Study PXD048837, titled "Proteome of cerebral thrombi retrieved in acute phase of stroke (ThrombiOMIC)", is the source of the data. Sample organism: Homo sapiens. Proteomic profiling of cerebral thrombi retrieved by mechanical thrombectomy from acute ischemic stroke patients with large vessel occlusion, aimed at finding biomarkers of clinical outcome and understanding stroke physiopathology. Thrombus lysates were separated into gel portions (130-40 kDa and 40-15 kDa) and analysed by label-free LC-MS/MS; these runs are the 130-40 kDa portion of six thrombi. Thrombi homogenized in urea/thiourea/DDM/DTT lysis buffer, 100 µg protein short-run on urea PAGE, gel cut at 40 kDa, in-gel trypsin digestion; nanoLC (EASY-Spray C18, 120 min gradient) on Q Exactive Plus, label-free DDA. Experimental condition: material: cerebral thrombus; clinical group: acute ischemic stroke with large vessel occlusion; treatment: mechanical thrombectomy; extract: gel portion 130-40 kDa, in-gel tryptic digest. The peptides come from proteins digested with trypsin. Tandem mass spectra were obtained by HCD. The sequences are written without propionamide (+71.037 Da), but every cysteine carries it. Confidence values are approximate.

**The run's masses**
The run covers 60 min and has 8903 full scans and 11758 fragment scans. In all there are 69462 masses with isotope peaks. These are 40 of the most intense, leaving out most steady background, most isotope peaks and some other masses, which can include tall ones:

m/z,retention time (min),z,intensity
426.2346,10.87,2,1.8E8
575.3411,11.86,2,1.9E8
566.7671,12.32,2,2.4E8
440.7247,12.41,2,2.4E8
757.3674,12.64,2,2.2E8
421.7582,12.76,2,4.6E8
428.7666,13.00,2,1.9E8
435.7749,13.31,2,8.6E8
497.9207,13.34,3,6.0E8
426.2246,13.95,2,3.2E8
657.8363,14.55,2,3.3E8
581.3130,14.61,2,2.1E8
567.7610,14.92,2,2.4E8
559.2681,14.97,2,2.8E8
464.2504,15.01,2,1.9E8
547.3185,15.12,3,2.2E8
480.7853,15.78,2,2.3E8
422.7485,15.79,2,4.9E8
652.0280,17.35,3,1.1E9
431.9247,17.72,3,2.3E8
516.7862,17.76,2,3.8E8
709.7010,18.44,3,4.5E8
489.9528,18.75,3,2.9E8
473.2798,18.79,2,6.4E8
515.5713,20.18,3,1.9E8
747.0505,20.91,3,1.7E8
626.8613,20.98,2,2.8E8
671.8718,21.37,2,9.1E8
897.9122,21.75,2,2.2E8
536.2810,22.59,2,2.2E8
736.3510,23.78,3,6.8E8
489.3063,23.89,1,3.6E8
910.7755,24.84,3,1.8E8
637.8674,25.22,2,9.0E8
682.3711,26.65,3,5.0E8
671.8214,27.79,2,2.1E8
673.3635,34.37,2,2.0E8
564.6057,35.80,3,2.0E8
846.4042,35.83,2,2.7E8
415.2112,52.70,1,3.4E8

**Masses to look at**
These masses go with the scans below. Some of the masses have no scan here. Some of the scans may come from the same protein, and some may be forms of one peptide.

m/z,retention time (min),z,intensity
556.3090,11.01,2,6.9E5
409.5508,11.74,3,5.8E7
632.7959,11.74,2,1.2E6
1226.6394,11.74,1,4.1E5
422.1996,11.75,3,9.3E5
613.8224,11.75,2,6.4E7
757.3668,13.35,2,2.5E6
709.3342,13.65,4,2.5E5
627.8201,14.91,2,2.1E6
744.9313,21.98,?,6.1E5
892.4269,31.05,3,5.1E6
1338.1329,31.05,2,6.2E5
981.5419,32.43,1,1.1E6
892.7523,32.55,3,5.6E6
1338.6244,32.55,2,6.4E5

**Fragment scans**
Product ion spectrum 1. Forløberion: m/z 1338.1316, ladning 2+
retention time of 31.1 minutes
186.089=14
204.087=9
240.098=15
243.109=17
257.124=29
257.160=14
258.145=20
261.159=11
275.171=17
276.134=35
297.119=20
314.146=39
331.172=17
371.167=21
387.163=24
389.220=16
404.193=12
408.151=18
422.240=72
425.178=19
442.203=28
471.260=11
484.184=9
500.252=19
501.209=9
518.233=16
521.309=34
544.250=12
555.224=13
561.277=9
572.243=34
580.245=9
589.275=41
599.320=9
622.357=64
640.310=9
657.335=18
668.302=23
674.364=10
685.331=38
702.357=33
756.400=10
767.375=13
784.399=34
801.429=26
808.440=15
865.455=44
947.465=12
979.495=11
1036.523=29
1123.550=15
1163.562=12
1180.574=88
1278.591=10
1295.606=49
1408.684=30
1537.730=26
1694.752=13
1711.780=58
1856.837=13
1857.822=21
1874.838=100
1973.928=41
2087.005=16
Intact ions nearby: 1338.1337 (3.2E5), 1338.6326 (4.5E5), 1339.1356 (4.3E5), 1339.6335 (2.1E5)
Plausible peptides:
#1 ANQQFLVYCEIDGSGNGWTVFQK	0.99
Fragment matches:
186.089=14 "b2"
204.087=9 "?"
240.098=15 "?"
243.109=17 "internal-NQ"
257.124=29 "internal-QQ"
257.160=14 "y2-H2O"
258.145=20 "y2-NH3"
261.159=11 "internal-FL"
275.171=17 "y2"
276.134=35 "internal-QF"
297.119=20 "b3-NH3"
314.146=39 "b3"
331.172=17 "?"
371.167=21 "internal-NQQ"
387.163=24 "?"
389.220=16 "internal-QFL"
404.193=12 "internal-QQF"
408.151=18 "?"
422.240=72 "y3"
425.178=19 "b4-NH3"
442.203=28 "b4"
471.260=11 "?"
484.184=9 "?"
500.252=19 "?"
501.209=9 "?"
518.233=16 "internal-NQQF"
521.309=34 "y4"
544.250=12 "?"
555.224=13 "?"
561.277=9 "a5"
572.243=34 "b5-NH3"
580.245=9 "internal-YCEI"
589.275=41 "b5"
599.320=9 "?"
622.357=64 "y5"
640.310=9 "?"
657.335=18 "?"
668.302=23 "?"
674.364=10 "a6"
685.331=38 "b6-NH3"
702.357=33 "b6"
756.400=10 "?"
767.375=13 "?"
784.399=34 "b7-NH3"
801.429=26 "b7"
808.440=15 "y6"
865.455=44 "y7"
947.465=12 "b8-NH3"
979.495=11 "y8"
1036.523=29 "y9"
1123.550=15 "y10"
1163.562=12 "y11-NH3"
1180.574=88 "y11"
1278.591=10 "y12-NH3"
1295.606=49 "y12"
1408.684=30 "y13"
1537.730=26 "y14"
1694.752=13 "y15-NH3"
1711.780=58 "y15"
1856.837=13 "y16-H2O"
1857.822=21 "y16-NH3"
1874.838=100 "y16"
1973.928=41 "y17"
2087.005=16 "y18"

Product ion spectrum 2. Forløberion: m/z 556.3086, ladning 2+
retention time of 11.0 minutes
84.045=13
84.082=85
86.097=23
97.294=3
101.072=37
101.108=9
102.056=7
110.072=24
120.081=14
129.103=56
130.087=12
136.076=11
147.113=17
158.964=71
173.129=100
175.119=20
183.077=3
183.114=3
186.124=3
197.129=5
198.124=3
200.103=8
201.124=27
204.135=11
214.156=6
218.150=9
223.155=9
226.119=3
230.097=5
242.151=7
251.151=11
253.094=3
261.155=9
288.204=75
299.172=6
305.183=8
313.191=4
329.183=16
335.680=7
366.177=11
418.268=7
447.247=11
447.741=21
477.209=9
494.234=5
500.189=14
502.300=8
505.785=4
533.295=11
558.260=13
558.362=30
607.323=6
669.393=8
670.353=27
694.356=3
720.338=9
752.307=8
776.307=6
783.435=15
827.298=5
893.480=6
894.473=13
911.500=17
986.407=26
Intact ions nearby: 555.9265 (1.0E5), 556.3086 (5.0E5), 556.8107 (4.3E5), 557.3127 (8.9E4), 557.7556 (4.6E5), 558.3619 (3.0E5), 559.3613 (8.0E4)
Plausible peptides:
#1 TVQIHDITGK	0.99
Fragment matches:
84.045=13 "imm(Q-NH3)"
84.082=85 "imm(K-NH3)"
86.097=23 "imm(L/I)"
97.294=3 "?"
101.072=37 "imm(Q)"
101.108=9 "imm(K)"
102.056=7 "?"
110.072=24 "imm(H)"
120.081=14 "?"
129.103=56 "y1-H2O"
130.087=12 "y1-NH3"
136.076=11 "?"
147.113=17 "y1"
158.964=71 "?"
173.129=100 "a2"
175.119=20 "?"
183.077=3 "?"
183.114=3 "b2-H2O"
186.124=3 "y2-H2O"
197.129=5 "?"
198.124=3 "?"
200.103=8 "?"
201.124=27 "b2"
204.135=11 "y2"
214.156=6 "?"
218.150=9 "?"
223.155=9 "?"
226.119=3 "?"
230.097=5 "?"
242.151=7 "?"
251.151=11 "?"
253.094=3 "?"
261.155=9 "?"
288.204=75 "?"
299.172=6 "?"
305.183=8 "y3"
313.191=4 "?"
329.183=16 "b3"
335.680=7 "y6(2+)"
366.177=11 "internal-IHD"
418.268=7 "y4"
447.247=11 "y8-H2O(2+)"
447.741=21 "y8-NH3(2+)"
477.209=9 "?"
494.234=5 "internal-QIHD"
500.189=14 "?"
502.300=8 "?"
505.785=4 "y9(2+)"
533.295=11 "y5"
558.260=13 "?"
558.362=30 "?"
607.323=6 "?"
669.393=8 "?"
670.353=27 "y6"
694.356=3 "b6"
720.338=9 "?"
752.307=8 "?"
776.307=6 "?"
783.435=15 "y7"
827.298=5 "?"
893.480=6 "y8-H2O"
894.473=13 "y8-NH3"
911.500=17 "y8"
986.407=26 "?"

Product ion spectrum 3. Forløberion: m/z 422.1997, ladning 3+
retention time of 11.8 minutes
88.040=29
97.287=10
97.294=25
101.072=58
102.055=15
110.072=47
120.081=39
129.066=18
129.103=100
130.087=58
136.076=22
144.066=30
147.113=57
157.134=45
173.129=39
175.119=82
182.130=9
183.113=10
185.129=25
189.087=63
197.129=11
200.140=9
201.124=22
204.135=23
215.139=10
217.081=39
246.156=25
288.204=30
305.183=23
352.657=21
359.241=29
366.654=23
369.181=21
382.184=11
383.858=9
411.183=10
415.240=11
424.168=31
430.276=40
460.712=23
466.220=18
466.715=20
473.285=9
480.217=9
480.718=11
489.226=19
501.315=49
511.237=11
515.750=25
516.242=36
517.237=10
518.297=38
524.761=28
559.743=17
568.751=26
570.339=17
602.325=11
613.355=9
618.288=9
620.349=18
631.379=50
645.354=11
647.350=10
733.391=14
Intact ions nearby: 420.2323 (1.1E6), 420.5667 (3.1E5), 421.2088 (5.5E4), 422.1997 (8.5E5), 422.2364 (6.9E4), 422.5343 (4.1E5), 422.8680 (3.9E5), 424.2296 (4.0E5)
Against scan 2, the neutral mass is about 152.97 Da heavier. Shared peaks include scan 2's y1, y2 and y3.
Plausible peptides:
#1 DTVQIHDITGK plus a calcium ion in place of two protons (+37.947 Da), site not determined	0.90
Fragment matches:
88.040=29 "a1"
97.287=10 "?"
97.294=25 "?"
101.072=58 "imm(Q)"
102.055=15 "?"
110.072=47 "imm(H)"
120.081=39 "?"
129.066=18 "?"
129.103=100 "y1-H2O"
130.087=58 "y1-NH3"
136.076=22 "?"
144.066=30 "?"
147.113=57 "y1"
157.134=45 "?"
173.129=39 "?"
175.119=82 "?"
182.130=9 "?"
183.113=10 "?"
185.129=25 "?"
189.087=63 "a2"
197.129=11 "?"
200.140=9 "?"
201.124=22 "y4-NH3(2+)"
204.135=23 "y2"
215.139=10 "?"
217.081=39 "b2"
246.156=25 "?"
288.204=30 "?"
305.183=23 "y3"
352.657=21 "?"
359.241=29 "?"
366.654=23 "?"
369.181=21 "?"
382.184=11 "?"
383.858=9 "y10(3+)"
411.183=10 "?"
415.240=11 "?"
424.168=31 "b7(2+)"
430.276=40 "?"
460.712=23 "?"
466.220=18 "y8-H2O(2+)"
466.715=20 "y8-NH3(2+)"
473.285=9 "?"
480.217=9 "?"
480.718=11 "?"
489.226=19 "?"
501.315=49 "?"
511.237=11 "?"
515.750=25 "y9-H2O(2+)"
516.242=36 "y9-NH3(2+)"
517.237=10 "?"
518.297=38 "?"
524.761=28 "y9(2+)"
559.743=17 "b10(2+)"
568.751=26 "?"
570.339=17 "?"
602.325=11 "?"
613.355=9 "?"
618.288=9 "?"
620.349=18 "?"
631.379=50 "?"
645.354=11 "?"
647.350=10 "?"
733.391=14 "?"

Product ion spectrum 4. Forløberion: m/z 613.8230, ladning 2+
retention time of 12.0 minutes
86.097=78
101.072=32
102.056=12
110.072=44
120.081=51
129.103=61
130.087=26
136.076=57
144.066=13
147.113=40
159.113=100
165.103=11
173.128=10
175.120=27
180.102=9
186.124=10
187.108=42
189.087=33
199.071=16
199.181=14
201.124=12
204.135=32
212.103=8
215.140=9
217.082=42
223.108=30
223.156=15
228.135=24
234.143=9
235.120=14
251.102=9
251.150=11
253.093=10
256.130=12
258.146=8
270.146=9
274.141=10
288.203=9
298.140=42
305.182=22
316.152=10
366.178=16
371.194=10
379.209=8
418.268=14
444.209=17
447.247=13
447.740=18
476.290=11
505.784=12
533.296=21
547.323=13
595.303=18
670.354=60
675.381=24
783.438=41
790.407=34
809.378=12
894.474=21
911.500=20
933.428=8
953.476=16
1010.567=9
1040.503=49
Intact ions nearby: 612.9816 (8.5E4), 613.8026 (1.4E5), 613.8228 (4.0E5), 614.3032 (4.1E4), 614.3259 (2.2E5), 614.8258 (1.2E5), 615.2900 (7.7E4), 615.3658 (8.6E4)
Against scan 3, the neutral mass is about 37.95 Da lighter. Shared peaks include scan 3's b2, y1, y2 and y3. Shifted by that mass, divided by the ion's charge: that scan's y9(2+) to 505.784.
Plausible peptides:
#1 DTVQIHDITGK	0.99
Fragment matches:
86.097=78 "imm(L/I)"
101.072=32 "imm(Q)"
102.056=12 "?"
110.072=44 "imm(H)"
120.081=51 "?"
129.103=61 "y1-H2O"
130.087=26 "y1-NH3"
136.076=57 "?"
144.066=13 "?"
147.113=40 "y1"
159.113=100 "?"
165.103=11 "?"
173.128=10 "internal-TV-CO"
175.120=27 "?"
180.102=9 "?"
186.124=10 "y2-H2O"
187.108=42 "y2-NH3"
189.087=33 "a2"
199.071=16 "b2-H2O"
199.181=14 "?"
201.124=12 "internal-TV"
204.135=32 "y2"
212.103=8 "?"
215.140=9 "internal-IT"
217.082=42 "b2"
223.108=30 "?"
223.156=15 "internal-IH-CO"
228.135=24 "internal-VQ"
234.143=9 "?"
235.120=14 "?"
251.102=9 "?"
251.150=11 "internal-IH"
253.093=10 "internal-HD"
256.130=12 "?"
258.146=8 "y5-H2O(2+)"
270.146=9 "?"
274.141=10 "?"
288.203=9 "?"
298.140=42 "b3-H2O"
305.182=22 "y3"
316.152=10 "b3"
366.178=16 "internal-IHD"
371.194=10 "?"
379.209=8 "internal-QIH"
418.268=14 "y4"
444.209=17 "b4"
447.247=13 "y8-H2O(2+)"
447.740=18 "y8-NH3(2+)"
476.290=11 "?"
505.784=12 "y9(2+)"
533.296=21 "y5"
547.323=13 "?"
595.303=18 "?"
670.354=60 "y6"
675.381=24 "?"
783.438=41 "y7"
790.407=34 "?"
809.378=12 "b7"
894.474=21 "y8-NH3"
911.500=20 "y8"
933.428=8 "?"
953.476=16 "?"
1010.567=9 "y9"
1040.503=49 "?"

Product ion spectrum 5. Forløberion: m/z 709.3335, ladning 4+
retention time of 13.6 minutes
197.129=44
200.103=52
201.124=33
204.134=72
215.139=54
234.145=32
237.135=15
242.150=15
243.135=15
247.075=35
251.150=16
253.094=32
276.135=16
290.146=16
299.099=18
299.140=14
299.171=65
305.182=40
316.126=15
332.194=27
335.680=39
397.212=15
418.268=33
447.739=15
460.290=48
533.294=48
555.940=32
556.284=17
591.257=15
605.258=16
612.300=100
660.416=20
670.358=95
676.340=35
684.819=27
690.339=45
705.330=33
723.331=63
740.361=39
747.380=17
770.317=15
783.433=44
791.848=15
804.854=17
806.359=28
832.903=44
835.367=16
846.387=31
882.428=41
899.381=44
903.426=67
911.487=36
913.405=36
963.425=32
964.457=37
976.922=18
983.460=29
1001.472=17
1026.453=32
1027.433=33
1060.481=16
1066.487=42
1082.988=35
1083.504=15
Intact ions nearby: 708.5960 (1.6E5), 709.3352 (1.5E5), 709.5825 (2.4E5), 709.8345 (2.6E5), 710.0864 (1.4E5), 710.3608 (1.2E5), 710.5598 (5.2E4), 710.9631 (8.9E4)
Plausible peptides:
#1 VAQLEAQCQEPCKDTVQIHDITGK with a calcium ion in place of two protons (+37.947 Da); the site is not settled	0.40
#2 anything else	0.60
Fragment matches:
197.129=44 "?"
200.103=52 "?"
201.124=33 "y4-NH3(2+)"
204.134=72 "y2"
215.139=54 "?"
234.145=32 "?"
237.135=15 "?"
242.150=15 "?"
243.135=15 "?"
247.075=35 "?"
251.150=16 "?"
253.094=32 "?"
276.135=16 "?"
290.146=16 "?"
299.099=18 "?"
299.140=14 "?"
299.171=65 "b3"
305.182=40 "y3"
316.126=15 "?"
332.194=27 "?"
335.680=39 "y6(2+)"
397.212=15 "?"
418.268=33 "y4"
447.739=15 "y8-NH3(2+)"
460.290=48 "?"
533.294=48 "y5"
555.940=32 "?"
556.284=17 "?"
591.257=15 "?"
605.258=16 "?"
612.300=100 "?"
660.416=20 "?"
670.358=95 "y6"
676.340=35 "?"
684.819=27 "?"
690.339=45 "?"
705.330=33 "?"
723.331=63 "?"
740.361=39 "?"
747.380=17 "?"
770.317=15 "?"
783.433=44 "y7"
791.848=15 "?"
804.854=17 "b13(2+)"
806.359=28 "b20(3+)"
832.903=44 "?"
835.367=16 "?"
846.387=31 "?"
882.428=41 "?"
899.381=44 "?"
903.426=67 "?"
911.487=36 "y8"
913.405=36 "?"
963.425=32 "?"
964.457=37 "?"
976.922=18 "?"
983.460=29 "?"
1001.472=17 "?"
1026.453=32 "b17(2+)"
1027.433=33 "?"
1060.481=16 "?"
1066.487=42 "?"
1082.988=35 "b18(2+)"
1083.504=15 "?"

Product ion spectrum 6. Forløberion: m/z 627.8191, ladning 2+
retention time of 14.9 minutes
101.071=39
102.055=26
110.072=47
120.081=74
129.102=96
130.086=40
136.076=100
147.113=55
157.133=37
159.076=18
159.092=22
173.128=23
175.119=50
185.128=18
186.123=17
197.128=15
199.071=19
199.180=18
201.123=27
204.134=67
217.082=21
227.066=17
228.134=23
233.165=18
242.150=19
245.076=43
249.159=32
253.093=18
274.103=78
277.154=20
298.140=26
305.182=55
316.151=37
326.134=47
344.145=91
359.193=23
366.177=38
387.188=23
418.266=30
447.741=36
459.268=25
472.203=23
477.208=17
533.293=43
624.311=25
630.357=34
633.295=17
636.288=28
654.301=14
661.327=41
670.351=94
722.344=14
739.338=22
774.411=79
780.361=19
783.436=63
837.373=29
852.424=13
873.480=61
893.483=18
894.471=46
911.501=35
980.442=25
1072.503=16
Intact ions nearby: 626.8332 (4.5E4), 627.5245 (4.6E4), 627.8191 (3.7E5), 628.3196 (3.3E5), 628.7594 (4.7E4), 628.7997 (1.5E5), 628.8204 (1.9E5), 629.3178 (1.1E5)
Against scan 4, the neutral mass is about 27.99 Da heavier. Shared peaks include scan 4's y1, y2, y3, y4, y5, y6, y7 and y8. Moved by the same mass: that scan's b2 to 245.076, b3 to 344.145, b4 to 472.203, b7 to 837.373.
Plausible peptides:
#1 [Formyl]-DTVQIHDITGK	0.75
#2 DT[Formyl]VQIHDITGK	0.15
Fragment matches (first sequence):
101.071=39 "imm(Q)"
102.055=26 "?"
110.072=47 "imm(H)"
120.081=74 "?"
129.102=96 "y1-H2O"
130.086=40 "y1-NH3"
136.076=100 "?"
147.113=55 "y1"
157.133=37 "?"
159.076=18 "internal-TG"
159.092=22 "?"
173.128=23 "internal-TV-CO"
175.119=50 "?"
185.128=18 "?"
186.123=17 "y2-H2O"
197.128=15 "?"
199.071=19 "?"
199.180=18 "?"
201.123=27 "internal-TV"
204.134=67 "y2"
217.082=21 "a2"
227.066=17 "b2-H2O"
228.134=23 "internal-VQ"
233.165=18 "?"
242.150=19 "internal-QI"
245.076=43 "b2"
249.159=32 "?"
253.093=18 "internal-HD"
274.103=78 "?"
277.154=20 "?"
298.140=26 "?"
305.182=55 "y3"
316.151=37 "a3"
326.134=47 "b3-H2O"
344.145=91 "b3"
359.193=23 "?"
366.177=38 "internal-IHD"
387.188=23 "internal-DITG"
418.266=30 "y4"
447.741=36 "y8-NH3(2+)"
459.268=25 "?"
472.203=23 "b4"
477.208=17 "?"
533.293=43 "y5"
624.311=25 "?"
630.357=34 "?"
633.295=17 "?"
636.288=28 "?"
654.301=14 "?"
661.327=41 "?"
670.351=94 "y6"
722.344=14 "b6"
739.338=22 "?"
774.411=79 "?"
780.361=19 "?"
783.436=63 "y7"
837.373=29 "b7"
852.424=13 "?"
873.480=61 "?"
893.483=18 "y8-H2O"
894.471=46 "y8-NH3"
911.501=35 "y8"
980.442=25 "?"
1072.503=16 "?"

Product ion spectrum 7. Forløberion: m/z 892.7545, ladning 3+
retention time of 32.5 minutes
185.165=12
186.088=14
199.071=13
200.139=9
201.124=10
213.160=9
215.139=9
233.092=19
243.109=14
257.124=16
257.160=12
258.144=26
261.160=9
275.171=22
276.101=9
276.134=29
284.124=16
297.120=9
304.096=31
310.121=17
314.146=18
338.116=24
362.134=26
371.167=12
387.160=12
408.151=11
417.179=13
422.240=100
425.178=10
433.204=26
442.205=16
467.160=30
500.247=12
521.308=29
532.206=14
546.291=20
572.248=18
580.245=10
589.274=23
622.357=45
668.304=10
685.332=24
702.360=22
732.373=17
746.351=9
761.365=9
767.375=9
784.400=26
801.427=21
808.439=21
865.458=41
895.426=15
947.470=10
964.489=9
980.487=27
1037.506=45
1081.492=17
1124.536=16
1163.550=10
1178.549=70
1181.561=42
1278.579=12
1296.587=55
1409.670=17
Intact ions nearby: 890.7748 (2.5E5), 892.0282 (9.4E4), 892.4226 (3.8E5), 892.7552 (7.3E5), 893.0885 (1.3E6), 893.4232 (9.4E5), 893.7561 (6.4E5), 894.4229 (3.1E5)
Compared with scan 1, this peptide measures about 0.99 Da heavier. The peaks in common include that scan's b6, b7, y2, y3, y4, y5, y6 and y7. Shifted by that mass: that scan's y8 to 980.487, y9 to 1037.506, y10 to 1124.536, y11 to 1181.561, y12 to 1296.587.
Plausible peptides:
#1 ANQQFLVYCEIDGSGN[Deamidated]GWTVFQK	0.99
Fragment matches:
185.165=12 "internal-LV-CO"
186.088=14 "b2"
199.071=13 "?"
200.139=9 "?"
201.124=10 "internal-TV"
213.160=9 "internal-LV"
215.139=9 "?"
233.092=19 "?"
243.109=14 "internal-NQ"
257.124=16 "internal-QQ"
257.160=12 "y2-H2O"
258.144=26 "y2-NH3"
261.160=9 "y4(2+)"
275.171=22 "y2"
276.101=9 "internal-CE-CO"
276.134=29 "internal-QF"
284.124=16 "?"
297.120=9 "b3-NH3"
304.096=31 "internal-CE"
310.121=17 "internal-YC-CO"
314.146=18 "b3"
338.116=24 "internal-YC"
362.134=26 "?"
371.167=12 "internal-NQQ"
387.160=12 "?"
408.151=11 "?"
417.179=13 "internal-CEI"
422.240=100 "y3"
425.178=10 "b4-NH3"
433.204=26 "?"
442.205=16 "b4"
467.160=30 "internal-YCE"
500.247=12 "?"
521.308=29 "y4"
532.206=14 "internal-CEID"
546.291=20 "?"
572.248=18 "b5-NH3"
580.245=10 "internal-YCEI"
589.274=23 "b5"
622.357=45 "y5"
668.304=10 "?"
685.332=24 "b6-NH3"
702.360=22 "b6"
732.373=17 "?"
746.351=9 "?"
761.365=9 "?"
767.375=9 "?"
784.400=26 "b7-NH3"
801.427=21 "b7"
808.439=21 "y6"
865.458=41 "y7"
895.426=15 "?"
947.470=10 "b8-NH3"
964.489=9 "b8"
980.487=27 "y8"
1037.506=45 "y9"
1081.492=17 "?"
1124.536=16 "y10"
1163.550=10 "y11-H2O"
1178.549=70 "?"
1181.561=42 "y11"
1278.579=12 "y12-H2O"
1296.587=55 "y12"
1409.670=17 "y13"

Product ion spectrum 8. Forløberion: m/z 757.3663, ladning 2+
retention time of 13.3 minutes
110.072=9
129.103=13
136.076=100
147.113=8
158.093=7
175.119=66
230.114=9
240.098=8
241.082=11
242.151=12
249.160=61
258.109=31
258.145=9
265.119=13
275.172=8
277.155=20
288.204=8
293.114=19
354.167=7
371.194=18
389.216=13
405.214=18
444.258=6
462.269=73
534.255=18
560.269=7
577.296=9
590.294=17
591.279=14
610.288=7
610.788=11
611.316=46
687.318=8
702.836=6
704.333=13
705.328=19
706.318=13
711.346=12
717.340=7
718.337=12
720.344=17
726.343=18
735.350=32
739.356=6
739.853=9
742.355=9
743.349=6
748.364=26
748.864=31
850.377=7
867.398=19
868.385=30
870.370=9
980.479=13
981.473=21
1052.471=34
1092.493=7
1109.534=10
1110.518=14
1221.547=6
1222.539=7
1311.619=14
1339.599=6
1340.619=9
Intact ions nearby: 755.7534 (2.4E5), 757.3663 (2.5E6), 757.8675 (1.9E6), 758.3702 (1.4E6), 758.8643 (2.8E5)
Plausible peptides:
#1 YLQEIYNSNNQK	0.99
Fragment matches:
110.072=9 "?"
129.103=13 "y1-H2O"
136.076=100 "imm(Y)"
147.113=8 "y1"
158.093=7 "?"
175.119=66 "?"
230.114=9 "?"
240.098=8 "?"
241.082=11 "?"
242.151=12 "?"
249.160=61 "a2"
258.109=31 "?"
258.145=9 "y2-NH3"
265.119=13 "?"
275.172=8 "y2"
277.155=20 "b2"
288.204=8 "?"
293.114=19 "?"
354.167=7 "?"
371.194=18 "internal-LQE"
389.216=13 "y3"
405.214=18 "b3"
444.258=6 "?"
462.269=73 "?"
534.255=18 "b4"
560.269=7 "?"
577.296=9 "?"
590.294=17 "y5"
591.279=14 "?"
610.288=7 "y10-H2O(2+)"
610.788=11 "y10-NH3(2+)"
611.316=46 "?"
687.318=8 "?"
702.836=6 "?"
704.333=13 "y6"
705.328=19 "?"
706.318=13 "?"
711.346=12 "?"
717.340=7 "?"
718.337=12 "?"
720.344=17 "?"
726.343=18 "?"
735.350=32 "?"
739.356=6 "?"
739.853=9 "?"
742.355=9 "?"
743.349=6 "?"
748.364=26 "prec-H2O(2+)"
748.864=31 "prec-NH3(2+)"
850.377=7 "y7-NH3"
867.398=19 "y7"
868.385=30 "?"
870.370=9 "?"
980.479=13 "y8"
981.473=21 "?"
1052.471=34 "?"
1092.493=7 "y9-NH3"
1109.534=10 "y9"
1110.518=14 "?"
1221.547=6 "b10-H2O"
1222.539=7 "b10-NH3"
1311.619=14 "?"
1339.599=6 "?"
1340.619=9 "?"

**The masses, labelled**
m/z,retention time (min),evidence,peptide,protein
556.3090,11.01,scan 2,TVQIHDITGK,FGG
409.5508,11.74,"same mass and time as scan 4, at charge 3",DTVQIHDITGK,FGG
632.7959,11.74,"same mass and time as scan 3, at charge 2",DTVQIHDITGK with a calcium ion in place of two protons (+37.947 Da) (unlocalised),FGG
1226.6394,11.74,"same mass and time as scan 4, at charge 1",DTVQIHDITGK,FGG
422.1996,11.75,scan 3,"DTVQIHDITGK plus a calcium ion in place of two protons (+37.947 Da), site not determined",FGG
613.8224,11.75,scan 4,DTVQIHDITGK,FGG
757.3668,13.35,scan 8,YLQEIYNSNNQK,FGG
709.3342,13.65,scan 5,VAQLEAQCQEPCKDTVQIHDITGK with a calcium ion in place of two protons (+37.947 Da) (unlocalised) (only a guess),"FGG, if the peptide is right"
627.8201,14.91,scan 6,[Formyl]-DTVQIHDITGK (site uncertain),FGG
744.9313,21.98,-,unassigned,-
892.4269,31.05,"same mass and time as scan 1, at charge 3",ANQQFLVYCEIDGSGNGWTVFQK,FGG
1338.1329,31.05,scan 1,ANQQFLVYCEIDGSGNGWTVFQK,FGG
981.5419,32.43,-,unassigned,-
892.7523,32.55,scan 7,ANQQFLVYCEIDGSGN[Deamidated]GWTVFQK,FGG
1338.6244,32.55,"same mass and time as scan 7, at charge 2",ANQQFLVYCEIDGSGN[Deamidated]GWTVFQK,FGG

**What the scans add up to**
- Scans 1, 2, 3, 4, 6, 7 and 8: 4 peptides of Fibrinogen gamma chain (FGG, P02679). These scans cover residues 135-146, 167-177 and 200-222 of its 453 residues. Scan 5 may belong here too.